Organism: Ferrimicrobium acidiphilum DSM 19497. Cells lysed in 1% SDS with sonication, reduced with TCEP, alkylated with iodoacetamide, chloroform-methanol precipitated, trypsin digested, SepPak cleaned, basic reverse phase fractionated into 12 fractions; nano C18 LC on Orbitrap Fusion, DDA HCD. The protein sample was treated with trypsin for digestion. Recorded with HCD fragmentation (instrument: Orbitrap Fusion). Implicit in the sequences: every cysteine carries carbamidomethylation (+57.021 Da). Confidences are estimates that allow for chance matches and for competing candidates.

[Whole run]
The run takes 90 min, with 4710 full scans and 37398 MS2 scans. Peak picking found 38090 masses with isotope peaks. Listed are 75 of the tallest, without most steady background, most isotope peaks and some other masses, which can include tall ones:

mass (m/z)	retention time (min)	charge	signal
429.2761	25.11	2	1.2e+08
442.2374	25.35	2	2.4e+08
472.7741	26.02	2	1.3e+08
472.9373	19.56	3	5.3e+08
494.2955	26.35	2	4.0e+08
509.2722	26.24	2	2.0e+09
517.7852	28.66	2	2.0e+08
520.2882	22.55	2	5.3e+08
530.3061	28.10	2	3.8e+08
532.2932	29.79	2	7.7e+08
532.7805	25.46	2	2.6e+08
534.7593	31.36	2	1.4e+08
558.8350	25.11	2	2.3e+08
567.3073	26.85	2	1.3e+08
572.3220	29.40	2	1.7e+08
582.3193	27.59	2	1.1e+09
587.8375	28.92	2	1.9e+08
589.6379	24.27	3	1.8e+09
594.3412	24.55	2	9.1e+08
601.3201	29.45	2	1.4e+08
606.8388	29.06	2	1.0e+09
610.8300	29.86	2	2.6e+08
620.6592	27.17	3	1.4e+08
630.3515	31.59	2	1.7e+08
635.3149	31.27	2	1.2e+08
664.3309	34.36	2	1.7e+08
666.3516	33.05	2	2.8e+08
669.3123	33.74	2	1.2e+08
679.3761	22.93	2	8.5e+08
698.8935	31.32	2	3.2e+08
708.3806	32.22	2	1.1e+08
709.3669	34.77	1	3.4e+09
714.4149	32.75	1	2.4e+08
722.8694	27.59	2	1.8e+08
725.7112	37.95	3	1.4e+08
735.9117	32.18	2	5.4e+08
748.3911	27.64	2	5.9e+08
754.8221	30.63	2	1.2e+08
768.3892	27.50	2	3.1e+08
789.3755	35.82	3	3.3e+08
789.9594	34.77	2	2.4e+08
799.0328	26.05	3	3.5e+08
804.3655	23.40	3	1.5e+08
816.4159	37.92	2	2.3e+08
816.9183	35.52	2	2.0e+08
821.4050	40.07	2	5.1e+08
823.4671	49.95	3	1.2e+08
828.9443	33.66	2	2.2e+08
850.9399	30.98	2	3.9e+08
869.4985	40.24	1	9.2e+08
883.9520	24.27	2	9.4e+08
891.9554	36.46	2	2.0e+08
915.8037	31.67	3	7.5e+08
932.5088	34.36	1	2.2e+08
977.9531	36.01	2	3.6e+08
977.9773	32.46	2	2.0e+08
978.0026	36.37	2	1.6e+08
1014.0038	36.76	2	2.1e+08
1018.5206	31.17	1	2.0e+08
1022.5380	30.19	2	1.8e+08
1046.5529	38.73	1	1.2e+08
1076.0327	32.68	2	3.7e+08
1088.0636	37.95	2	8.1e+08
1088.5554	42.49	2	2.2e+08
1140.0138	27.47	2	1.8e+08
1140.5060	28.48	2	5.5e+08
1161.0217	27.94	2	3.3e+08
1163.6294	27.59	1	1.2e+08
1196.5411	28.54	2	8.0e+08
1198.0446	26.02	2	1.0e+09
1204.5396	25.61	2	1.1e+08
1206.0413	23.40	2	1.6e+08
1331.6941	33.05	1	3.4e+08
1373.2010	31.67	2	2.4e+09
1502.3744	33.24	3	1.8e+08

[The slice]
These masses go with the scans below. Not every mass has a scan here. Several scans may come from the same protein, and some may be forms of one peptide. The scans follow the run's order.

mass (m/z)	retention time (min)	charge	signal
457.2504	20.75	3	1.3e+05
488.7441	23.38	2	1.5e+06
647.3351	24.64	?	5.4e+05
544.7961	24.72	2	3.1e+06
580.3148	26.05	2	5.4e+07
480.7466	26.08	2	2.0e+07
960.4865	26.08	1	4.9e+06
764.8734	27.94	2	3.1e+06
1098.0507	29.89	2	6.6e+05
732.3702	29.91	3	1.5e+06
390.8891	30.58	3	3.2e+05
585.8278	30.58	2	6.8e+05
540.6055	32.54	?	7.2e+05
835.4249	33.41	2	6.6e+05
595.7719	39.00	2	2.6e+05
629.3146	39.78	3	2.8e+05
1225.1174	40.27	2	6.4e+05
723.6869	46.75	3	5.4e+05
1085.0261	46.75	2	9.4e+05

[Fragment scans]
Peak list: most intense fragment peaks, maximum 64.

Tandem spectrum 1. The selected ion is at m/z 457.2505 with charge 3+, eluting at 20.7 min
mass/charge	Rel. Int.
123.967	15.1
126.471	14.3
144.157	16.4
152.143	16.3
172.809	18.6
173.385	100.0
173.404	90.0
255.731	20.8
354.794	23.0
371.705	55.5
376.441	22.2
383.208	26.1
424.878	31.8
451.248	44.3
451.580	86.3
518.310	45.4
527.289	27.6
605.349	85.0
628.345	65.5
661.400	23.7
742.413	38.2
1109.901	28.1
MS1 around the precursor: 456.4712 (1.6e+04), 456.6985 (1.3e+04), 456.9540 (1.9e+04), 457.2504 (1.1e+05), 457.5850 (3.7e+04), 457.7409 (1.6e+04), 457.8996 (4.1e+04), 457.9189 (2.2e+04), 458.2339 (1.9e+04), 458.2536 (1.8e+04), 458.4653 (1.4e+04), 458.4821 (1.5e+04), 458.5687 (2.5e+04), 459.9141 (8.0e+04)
Peptide call: RGEAITHSIVMR
Confidence: 0.90
Fragment ions: 371.705 is y6^2; 383.208 is b7^2; 451.248 is parent-18^3; 451.580 is parent-17^3; 518.310 is y4; 527.289 is b5; 605.349 is y5; 628.345 is b6; 742.413 is y6

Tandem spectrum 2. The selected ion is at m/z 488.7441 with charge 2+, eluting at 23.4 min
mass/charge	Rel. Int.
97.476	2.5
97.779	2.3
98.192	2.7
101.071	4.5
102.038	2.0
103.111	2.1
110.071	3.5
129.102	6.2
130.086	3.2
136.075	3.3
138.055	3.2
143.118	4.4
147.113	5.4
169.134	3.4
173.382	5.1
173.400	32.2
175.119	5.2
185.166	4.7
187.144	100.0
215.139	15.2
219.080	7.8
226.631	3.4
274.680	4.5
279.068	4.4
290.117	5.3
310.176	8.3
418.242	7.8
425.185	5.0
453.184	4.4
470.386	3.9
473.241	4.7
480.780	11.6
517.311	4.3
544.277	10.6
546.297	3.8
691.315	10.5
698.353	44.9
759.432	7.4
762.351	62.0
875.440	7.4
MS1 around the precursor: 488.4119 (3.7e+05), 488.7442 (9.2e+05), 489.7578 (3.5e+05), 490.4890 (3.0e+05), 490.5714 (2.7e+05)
Peptide call: TLAM[Oxidation]AYYK
Confidence: 0.99
Fragment ions: 129.102 is y1-18; 130.086 is y1-17; 136.075 is Y immonium; 147.113 is y1; 187.144 is a2; 215.139 is b2; 219.080 is int. AM[Oxidation]; 290.117 is int. AM[Oxidation]A; 310.176 is y2; 453.184 is int. AM[Oxidation]AY; 473.241 is y3; 544.277 is y4; 691.315 is y5; 698.353 is y6-64; 762.351 is y6; 875.440 is y7

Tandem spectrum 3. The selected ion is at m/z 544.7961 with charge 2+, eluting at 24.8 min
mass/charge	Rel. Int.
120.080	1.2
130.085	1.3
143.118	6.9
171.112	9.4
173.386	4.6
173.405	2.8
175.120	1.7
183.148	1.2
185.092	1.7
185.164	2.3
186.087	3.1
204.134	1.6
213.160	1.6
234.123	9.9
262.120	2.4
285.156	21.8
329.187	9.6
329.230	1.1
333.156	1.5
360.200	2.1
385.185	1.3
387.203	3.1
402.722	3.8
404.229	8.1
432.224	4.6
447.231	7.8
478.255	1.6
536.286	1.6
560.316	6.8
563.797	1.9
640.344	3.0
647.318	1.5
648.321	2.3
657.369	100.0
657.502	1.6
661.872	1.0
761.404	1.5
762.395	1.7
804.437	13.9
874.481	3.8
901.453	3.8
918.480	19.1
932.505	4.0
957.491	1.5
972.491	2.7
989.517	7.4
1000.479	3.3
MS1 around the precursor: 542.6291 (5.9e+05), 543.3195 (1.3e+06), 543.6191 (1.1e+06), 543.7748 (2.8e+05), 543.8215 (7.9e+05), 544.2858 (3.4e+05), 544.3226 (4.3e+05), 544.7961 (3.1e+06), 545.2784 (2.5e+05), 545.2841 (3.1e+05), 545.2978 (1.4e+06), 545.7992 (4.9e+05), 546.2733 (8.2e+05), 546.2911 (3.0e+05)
Peptide call: VANFPISGQR
Confidence: 0.99
Fragment ions: 120.080 is F immonium; 143.118 is a2; 171.112 is b2; 175.120 is y1; 186.087 is int. AN; 234.123 is int. NF-28; 262.120 is int. NF; 285.156 is b3; 329.187 is y6^2; 333.156 is int. ANF; 360.200 is y3; 402.722 is y7^2; 404.229 is a4; 432.224 is b4; 447.231 is y4; 536.286 is parent-17^2; 560.316 is y5; 640.344 is y6-17; 657.369 is y6; 804.437 is y7; 901.453 is y8-17; 918.480 is y8; 972.491 is y9-17; 989.517 is y9

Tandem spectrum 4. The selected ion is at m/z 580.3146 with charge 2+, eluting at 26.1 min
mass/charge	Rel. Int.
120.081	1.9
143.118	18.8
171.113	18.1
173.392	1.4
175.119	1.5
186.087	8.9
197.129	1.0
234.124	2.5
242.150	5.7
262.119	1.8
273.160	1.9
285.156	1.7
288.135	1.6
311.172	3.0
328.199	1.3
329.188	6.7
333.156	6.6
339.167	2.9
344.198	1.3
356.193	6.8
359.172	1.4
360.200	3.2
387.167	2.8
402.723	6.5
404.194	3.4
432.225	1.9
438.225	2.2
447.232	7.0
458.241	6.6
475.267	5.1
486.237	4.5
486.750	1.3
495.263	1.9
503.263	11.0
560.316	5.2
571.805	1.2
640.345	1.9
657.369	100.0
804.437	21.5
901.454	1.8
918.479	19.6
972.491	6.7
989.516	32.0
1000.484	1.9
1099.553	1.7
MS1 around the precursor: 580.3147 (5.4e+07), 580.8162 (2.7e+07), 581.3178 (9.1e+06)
Compared with scan 3, this peptide measures about 71.04 Da heavier. The peaks in common include that scan's y4, y5, y6, y6^2, y7, y7^2, y8 and y9. Moved by the same mass: that scan's b2 to 242.150 (b3 here), b3 to 356.193 (b4 here), b4 to 503.263 (b5 here).
Peptide call: AVANFPISGQR
Confidence: 0.99
Fragment ions: 120.081 is F immonium; 143.118 is a2; 171.113 is b2; 175.119 is y1; 186.087 is int. AN; 234.124 is int. NF-28; 242.150 is b3; 262.119 is int. NF; 285.156 is int. VAN; 328.199 is a4; 329.188 is y6^2; 333.156 is int. ANF; 339.167 is b4-17; 356.193 is b4; 359.172 is int. NFP; 360.200 is y3; 402.723 is y7^2; 432.225 is int. VANF; 447.232 is y4; 475.267 is a5; 486.237 is b5-17; 486.750 is y9-17^2; 495.263 is y9^2; 503.263 is b5; 560.316 is y5; 571.805 is parent-17^2; 640.345 is y6-17; 657.369 is y6; 804.437 is y7; 901.454 is y8-17; 918.479 is y8; 972.491 is y9-17; 989.516 is y9

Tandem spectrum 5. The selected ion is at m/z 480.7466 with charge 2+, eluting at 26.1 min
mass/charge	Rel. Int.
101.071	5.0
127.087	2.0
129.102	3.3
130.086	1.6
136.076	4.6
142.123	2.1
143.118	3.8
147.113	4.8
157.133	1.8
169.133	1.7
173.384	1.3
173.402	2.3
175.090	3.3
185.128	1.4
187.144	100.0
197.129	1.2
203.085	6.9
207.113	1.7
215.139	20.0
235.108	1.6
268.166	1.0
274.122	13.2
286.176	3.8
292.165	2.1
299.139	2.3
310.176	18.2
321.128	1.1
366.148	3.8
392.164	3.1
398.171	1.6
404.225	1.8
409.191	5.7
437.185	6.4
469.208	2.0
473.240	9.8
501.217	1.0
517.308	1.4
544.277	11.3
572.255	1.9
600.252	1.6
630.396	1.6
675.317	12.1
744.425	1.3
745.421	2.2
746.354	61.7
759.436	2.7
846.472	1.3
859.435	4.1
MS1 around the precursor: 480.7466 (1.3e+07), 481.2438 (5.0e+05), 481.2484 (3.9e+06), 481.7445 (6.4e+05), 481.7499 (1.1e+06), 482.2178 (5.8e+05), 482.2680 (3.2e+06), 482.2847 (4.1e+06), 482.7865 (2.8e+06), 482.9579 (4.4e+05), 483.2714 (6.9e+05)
Relative to scan 2, this peptide measures about 16.00 Da lighter. The peaks in common include that scan's b2, y1, y2, y3 and y4. Shifted by that mass: scan 2's y5 to 675.317, y6 to 746.354, y7 to 859.435.
Peptide call: TLAMAYYK
Confidence: 0.99
Fragment ions: 129.102 is y1-18; 130.086 is y1-17; 136.076 is Y immonium; 147.113 is y1; 157.133 is int. LA-28; 185.128 is int. LA; 187.144 is a2; 197.129 is b2-18; 207.113 is int. AY-28; 215.139 is b2; 235.108 is int. AY; 268.166 is b3-18; 274.122 is int. AMA; 286.176 is b3; 292.165 is y2-18; 310.176 is y2; 366.148 is int. MAY; 398.171 is int. AYY; 437.185 is int. AMAY; 473.240 is y3; 544.277 is y4; 675.317 is y5; 746.354 is y6; 859.435 is y7
Likely also present: AMELIAASR/2 at m/z 481.26, with 203.085 is b2; 404.225 is y4; 517.308 is y5; 630.396 is y6; 759.436 is y7

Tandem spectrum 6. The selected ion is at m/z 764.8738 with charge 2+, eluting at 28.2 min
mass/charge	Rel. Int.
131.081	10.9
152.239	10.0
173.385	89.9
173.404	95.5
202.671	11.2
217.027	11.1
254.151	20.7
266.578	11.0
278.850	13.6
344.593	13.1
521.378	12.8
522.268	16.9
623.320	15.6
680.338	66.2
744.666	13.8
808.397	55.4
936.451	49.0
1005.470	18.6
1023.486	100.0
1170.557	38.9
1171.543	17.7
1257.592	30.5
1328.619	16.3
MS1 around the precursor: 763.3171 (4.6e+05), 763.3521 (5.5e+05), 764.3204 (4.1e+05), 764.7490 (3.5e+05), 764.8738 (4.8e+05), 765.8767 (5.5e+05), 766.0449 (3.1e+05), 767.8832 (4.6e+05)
Peptide call: LSASFSQQGTAFER
Confidence: 0.99
Fragment ions: 254.151 is b3-18; 522.268 is y4; 623.320 is y5; 680.338 is y6; 808.397 is y7; 936.451 is y8; 1005.470 is y9-18; 1023.486 is y9; 1170.557 is y10; 1257.592 is y11; 1328.619 is y12

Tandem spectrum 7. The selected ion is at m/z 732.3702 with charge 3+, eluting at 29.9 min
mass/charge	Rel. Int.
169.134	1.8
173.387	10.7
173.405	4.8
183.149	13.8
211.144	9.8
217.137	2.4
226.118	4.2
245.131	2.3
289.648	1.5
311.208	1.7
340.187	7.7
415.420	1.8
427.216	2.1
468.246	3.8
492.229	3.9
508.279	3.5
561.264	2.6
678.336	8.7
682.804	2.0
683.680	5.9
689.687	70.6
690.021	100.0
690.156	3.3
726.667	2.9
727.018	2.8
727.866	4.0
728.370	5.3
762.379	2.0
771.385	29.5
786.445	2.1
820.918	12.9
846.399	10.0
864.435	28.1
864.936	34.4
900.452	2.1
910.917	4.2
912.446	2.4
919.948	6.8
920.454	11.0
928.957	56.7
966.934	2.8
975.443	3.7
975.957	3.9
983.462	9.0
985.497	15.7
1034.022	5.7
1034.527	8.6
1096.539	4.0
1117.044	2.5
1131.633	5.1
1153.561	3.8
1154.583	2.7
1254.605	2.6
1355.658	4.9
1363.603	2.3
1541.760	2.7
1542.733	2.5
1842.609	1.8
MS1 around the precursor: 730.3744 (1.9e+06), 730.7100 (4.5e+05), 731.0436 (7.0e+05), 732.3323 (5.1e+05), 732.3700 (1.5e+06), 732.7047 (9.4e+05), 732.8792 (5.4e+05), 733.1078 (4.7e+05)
Peptide call: GAPIESVSVTTGLHGIDRPSSD
Confidence: 0.99
Fragment ions: 183.149 is int. PI-28; 211.144 is int. PI; 226.118 is b3; 340.187 is int. PIE; 427.216 is int. PIES; 468.246 is b5; 492.229 is y9^2; 561.264 is y5; 678.336 is y13^2; 689.687 is y20^3; 690.021 is y20^3+i; 727.866 is y14^2; 728.370 is y14^2+i; 762.379 is y15-18^2; 771.385 is y15^2; 820.918 is y16^2; 846.399 is y8; 864.435 is y17^2; 864.936 is y17^2+i; 919.948 is y18-18^2; 920.454 is y18-18^2+i; 928.957 is y18^2; 983.462 is y9; 985.497 is y19^2; 1034.022 is y20^2; 1034.527 is y20^2+i; 1096.539 is y10; 1153.561 is y11; 1254.605 is y12; 1355.658 is y13; 1541.760 is y15

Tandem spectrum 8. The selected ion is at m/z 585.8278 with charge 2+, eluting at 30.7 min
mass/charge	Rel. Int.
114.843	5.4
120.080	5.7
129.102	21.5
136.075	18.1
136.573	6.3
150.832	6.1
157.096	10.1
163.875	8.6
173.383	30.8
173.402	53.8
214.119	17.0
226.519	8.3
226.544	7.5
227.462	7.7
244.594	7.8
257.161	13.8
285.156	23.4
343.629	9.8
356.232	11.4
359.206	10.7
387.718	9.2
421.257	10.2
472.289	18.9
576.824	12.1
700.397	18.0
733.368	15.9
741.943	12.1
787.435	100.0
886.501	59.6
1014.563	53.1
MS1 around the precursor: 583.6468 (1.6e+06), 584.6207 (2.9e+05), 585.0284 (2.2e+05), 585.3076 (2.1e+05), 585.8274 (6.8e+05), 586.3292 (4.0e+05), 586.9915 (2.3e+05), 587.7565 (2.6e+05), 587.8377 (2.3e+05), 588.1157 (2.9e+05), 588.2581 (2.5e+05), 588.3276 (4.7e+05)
Peptide call: GVGAVSLDLSPR
Confidence: 0.99
Fragment ions: 129.102 is a2; 157.096 is b2; 214.119 is b3; 257.161 is a4; 285.156 is b4; 359.206 is y3; 472.289 is y4; 576.824 is parent-18^2; 700.397 is y6; 787.435 is y7; 886.501 is y8; 1014.563 is y10

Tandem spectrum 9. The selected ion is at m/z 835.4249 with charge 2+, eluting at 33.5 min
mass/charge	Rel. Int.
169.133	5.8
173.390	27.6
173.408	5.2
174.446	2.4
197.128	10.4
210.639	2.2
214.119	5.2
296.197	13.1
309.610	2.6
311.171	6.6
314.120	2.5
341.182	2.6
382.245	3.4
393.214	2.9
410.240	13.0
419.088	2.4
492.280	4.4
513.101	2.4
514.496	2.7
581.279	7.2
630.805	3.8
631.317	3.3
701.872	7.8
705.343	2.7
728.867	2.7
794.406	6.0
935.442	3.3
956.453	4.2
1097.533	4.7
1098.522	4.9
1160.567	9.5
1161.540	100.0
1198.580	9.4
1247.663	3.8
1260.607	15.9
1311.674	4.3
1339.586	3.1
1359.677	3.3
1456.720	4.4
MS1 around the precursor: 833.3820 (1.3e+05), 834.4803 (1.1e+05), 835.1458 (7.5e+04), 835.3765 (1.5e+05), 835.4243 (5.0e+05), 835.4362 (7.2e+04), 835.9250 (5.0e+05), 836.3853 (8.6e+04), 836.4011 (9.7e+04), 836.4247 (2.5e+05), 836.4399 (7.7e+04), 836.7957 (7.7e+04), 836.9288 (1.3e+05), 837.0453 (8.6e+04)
Peptide call: VNPVVPEAMCQ[Deamidated]VVAR
Confidence: 0.80
Other contenders: other [0.20]
Fragment ions: 169.133 is int. PV-28; 197.128 is int. PV; 214.119 is b2; 296.197 is int. PVV; 311.171 is b3; 382.245 is a4; 393.214 is b4-17; 410.240 is b4; 492.280 is b5-17; 581.279 is y10^2; 630.805 is y11^2; 728.867 is y13^2; 935.442 is y8; 1161.540 is y10; 1260.607 is y11; 1359.677 is y12; 1456.720 is y13

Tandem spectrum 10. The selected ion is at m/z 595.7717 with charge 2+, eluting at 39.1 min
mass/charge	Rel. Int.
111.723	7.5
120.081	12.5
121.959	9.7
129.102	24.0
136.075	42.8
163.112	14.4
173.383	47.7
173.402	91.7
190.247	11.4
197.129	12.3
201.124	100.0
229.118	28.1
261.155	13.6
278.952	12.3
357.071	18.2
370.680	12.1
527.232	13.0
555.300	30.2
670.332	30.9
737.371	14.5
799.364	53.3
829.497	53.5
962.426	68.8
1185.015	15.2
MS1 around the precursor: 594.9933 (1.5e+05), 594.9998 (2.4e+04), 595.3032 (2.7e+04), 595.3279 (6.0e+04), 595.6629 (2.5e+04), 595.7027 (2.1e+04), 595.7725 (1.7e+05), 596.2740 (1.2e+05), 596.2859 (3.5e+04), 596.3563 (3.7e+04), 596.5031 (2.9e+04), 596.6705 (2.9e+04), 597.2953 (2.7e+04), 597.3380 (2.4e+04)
Peptide call: DLYEN[Deamidated]FFNK
Confidence: 0.98
Fragment ions: 120.081 is F immonium; 129.102 is y1-18; 136.075 is Y immonium; 201.124 is a2; 229.118 is b2; 261.155 is y2; 555.300 is y4; 670.332 is y5; 799.364 is y6; 962.426 is y7

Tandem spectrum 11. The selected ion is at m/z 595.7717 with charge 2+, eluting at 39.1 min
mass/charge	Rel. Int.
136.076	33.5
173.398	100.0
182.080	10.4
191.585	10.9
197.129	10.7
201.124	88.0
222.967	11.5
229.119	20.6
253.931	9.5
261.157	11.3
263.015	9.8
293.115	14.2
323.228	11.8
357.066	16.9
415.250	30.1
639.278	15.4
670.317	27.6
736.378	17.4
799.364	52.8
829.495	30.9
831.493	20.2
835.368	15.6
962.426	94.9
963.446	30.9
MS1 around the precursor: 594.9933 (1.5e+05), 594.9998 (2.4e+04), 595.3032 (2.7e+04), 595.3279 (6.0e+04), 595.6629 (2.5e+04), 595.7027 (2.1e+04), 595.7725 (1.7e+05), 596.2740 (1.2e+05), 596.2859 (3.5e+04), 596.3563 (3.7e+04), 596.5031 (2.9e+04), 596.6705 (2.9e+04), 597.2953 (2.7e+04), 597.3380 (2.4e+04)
The same precursor as scan 10 and at about the same time. The peaks in common include scan 10's b2, y2, y5, y6 and y7.
Peptide call: DLYEN[Deamidated]FFNK
Confidence: 0.90
Fragment ions: 136.076 is Y immonium; 201.124 is a2; 229.119 is b2; 261.157 is y2; 293.115 is int. YE; 670.317 is y5; 799.364 is y6; 962.426 is y7

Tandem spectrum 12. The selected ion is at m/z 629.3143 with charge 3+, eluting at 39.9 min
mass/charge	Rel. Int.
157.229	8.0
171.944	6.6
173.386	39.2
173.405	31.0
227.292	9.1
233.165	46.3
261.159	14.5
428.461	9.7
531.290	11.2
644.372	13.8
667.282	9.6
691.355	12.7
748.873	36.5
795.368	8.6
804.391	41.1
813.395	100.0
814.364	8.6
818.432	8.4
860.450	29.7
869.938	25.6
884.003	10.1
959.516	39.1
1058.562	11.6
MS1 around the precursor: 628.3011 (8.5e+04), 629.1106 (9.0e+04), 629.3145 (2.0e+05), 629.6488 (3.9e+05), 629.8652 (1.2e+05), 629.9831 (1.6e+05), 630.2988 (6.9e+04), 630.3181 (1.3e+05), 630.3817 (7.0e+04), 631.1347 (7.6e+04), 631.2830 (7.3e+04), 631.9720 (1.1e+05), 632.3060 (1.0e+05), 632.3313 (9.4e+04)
Peptide call: FLQ[Deamidated]N[Deamidated]GDHIVSEIEGIGR
Confidence: 0.99
Fragment ions: 233.165 is a2; 261.159 is b2; 531.290 is y5; 644.372 is y6; 691.355 is y13^2; 748.873 is y14^2; 804.391 is y15-18^2; 813.395 is y15^2; 860.450 is y8; 869.938 is y16^2; 959.516 is y9

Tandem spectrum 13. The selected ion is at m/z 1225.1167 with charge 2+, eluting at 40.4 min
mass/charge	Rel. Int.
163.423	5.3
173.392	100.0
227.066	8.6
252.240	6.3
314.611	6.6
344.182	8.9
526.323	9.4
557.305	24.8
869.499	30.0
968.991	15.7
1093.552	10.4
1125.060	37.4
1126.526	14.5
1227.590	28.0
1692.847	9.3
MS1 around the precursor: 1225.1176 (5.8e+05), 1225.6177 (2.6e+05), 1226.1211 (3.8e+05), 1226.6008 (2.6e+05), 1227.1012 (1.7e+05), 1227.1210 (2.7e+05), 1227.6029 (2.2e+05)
Peptide call: SLPGASPM[Oxidation]GPVLVTPDELDPLGDR
Confidence: 0.90
Fragment ions: 557.305 is y5; 968.991 is y18^2; 1125.060 is y22^2; 1126.526 is y10; 1227.590 is y11

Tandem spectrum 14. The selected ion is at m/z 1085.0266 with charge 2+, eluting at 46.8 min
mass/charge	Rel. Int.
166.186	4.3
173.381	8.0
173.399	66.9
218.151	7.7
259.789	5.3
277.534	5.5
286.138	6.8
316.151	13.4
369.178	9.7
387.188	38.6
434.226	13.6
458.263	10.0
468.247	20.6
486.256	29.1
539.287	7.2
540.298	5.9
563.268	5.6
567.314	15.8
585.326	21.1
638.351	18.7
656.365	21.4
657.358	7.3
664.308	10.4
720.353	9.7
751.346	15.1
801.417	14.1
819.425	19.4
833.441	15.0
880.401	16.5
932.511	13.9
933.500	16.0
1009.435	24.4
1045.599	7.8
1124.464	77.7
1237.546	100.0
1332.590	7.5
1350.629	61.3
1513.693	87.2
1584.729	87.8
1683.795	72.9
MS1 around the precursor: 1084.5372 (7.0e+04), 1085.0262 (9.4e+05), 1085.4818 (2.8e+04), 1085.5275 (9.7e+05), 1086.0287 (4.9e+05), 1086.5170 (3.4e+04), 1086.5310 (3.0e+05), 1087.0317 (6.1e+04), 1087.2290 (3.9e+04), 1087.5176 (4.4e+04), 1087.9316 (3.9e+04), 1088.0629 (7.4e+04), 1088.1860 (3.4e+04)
Peptide call: SLDAVVAYLIDEESTESEAK
Confidence: 0.99
Fragment ions: 218.151 is y2; 286.138 is int. DAV; 316.151 is b3; 369.178 is b4-18; 387.188 is b4; 434.226 is y4; 458.263 is a5; 468.247 is b5-18; 486.256 is b5; 563.268 is y5; 567.314 is b6-18; 585.326 is b6; 638.351 is b7-18; 656.365 is b7; 751.346 is y7; 801.417 is b8-18; 819.425 is b8; 932.511 is b9; 1009.435 is y9; 1045.599 is b10; 1124.464 is y10; 1237.546 is y11; 1350.629 is y12; 1513.693 is y13; 1584.729 is y14; 1683.795 is y15

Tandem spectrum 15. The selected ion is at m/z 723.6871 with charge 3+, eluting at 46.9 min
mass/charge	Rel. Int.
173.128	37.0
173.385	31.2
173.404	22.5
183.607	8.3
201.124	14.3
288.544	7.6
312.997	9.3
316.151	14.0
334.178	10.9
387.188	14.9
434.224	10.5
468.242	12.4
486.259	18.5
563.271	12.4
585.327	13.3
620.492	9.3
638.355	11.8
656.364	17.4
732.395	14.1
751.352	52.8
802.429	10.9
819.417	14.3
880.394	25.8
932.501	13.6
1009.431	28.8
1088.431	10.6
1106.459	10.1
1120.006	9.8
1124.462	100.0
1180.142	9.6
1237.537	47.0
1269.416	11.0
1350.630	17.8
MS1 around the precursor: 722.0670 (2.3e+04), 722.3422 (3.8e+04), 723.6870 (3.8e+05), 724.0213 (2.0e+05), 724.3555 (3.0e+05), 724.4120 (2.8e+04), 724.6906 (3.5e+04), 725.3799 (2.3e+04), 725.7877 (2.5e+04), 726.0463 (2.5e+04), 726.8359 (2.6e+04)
The same neutral mass as scan 14, at another charge and at about the same time. The peaks in common include that scan's b9, y4, y5, y7, y9, y10, y11 and y12.
Peptide call: SLDAVVAYLIDEESTESEAK
Confidence: 0.99
Fragment ions: 173.128 is a2; 201.124 is b2; 316.151 is b3; 334.178 is int. VAY; 387.188 is b4; 434.224 is y4; 468.242 is b5-18; 486.259 is b5; 563.271 is y5; 585.327 is b6; 638.355 is b7-18; 656.364 is b7; 751.352 is y7; 819.417 is b8; 880.394 is y8; 932.501 is b9; 1009.431 is y9; 1106.459 is y10-18; 1124.462 is y10; 1237.537 is y11; 1350.630 is y12

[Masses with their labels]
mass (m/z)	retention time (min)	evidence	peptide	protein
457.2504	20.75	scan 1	RGEAITHSIVMR	glpX
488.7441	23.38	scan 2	TLAM[Oxidation]AYYK	fumC
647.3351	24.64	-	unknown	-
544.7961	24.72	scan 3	VANFPISGQR	fumC
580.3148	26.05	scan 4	AVANFPISGQR	fumC
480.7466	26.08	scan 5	TLAMAYYK	fumC
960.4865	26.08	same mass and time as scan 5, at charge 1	TLAMAYYK	fumC
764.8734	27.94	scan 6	LSASFSQQGTAFER	Type I restriction enzyme EcoKI subunit R (A0A0D8FT05)
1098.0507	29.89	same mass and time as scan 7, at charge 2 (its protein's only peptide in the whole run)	GAPIESVSVTTGLHGIDRPSSD	Pvc16 N-terminal domain-containing protein (A0A0D8FQE4) (rests on one peptide)
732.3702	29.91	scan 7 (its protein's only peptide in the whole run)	GAPIESVSVTTGLHGIDRPSSD	Pvc16 N-terminal domain-containing protein (A0A0D8FQE4) (rests on one peptide)
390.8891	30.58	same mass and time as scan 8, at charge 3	GVGAVSLDLSPR	glpX
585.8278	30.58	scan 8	GVGAVSLDLSPR	glpX
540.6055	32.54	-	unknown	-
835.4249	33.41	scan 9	VNPVVPEAMCQ[Deamidated]VVAR (uncertain)	fumC, if the peptide is right
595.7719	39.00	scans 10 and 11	DLYEN[Deamidated]FFNK	Type I restriction enzyme EcoKI subunit R (A0A0D8FT05)
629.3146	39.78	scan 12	FLQ[Deamidated]N[Deamidated]GDHIVSEIEGIGR	Ureidoglycolate lyase (A0A0D8FT94)
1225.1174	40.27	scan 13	SLPGASPM[Oxidation]GPVLVTPDELDPLGDR	Ureidoglycolate lyase (A0A0D8FT94)
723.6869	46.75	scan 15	SLDAVVAYLIDEESTESEAK	Type I restriction enzyme EcoKI subunit R (A0A0D8FT05)
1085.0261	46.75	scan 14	SLDAVVAYLIDEESTESEAK	Type I restriction enzyme EcoKI subunit R (A0A0D8FT05)

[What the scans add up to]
- Scans 1 and 8: 2 peptides of Fructose-1,6-bisphosphatase (glpX, A0A0D8FX58). These scans cover residues 136-147 and 292-303 of its 328 residues.
- Scans 2, 3, 4 and 5: 3 peptides of Fumarate hydratase class II (fumC, A0A0D8FX52). These scans cover residues 30-40 and 278-285 of its 461 residues. Scan 9 may belong here too.
- Scans 6, 10, 11, 14 and 15: 3 peptides of Type I restriction enzyme EcoKI subunit R (FEAC_19760, A0A0D8FT05). These scans cover residues 13-26, 783-802 and 830-838 of its 1589 residues.
- Scans 12 and 13: 2 peptides of Ureidoglycolate lyase (FEAC_17270, A0A0D8FT94). These scans cover residues 177-200 and 259-275 of its 283 residues.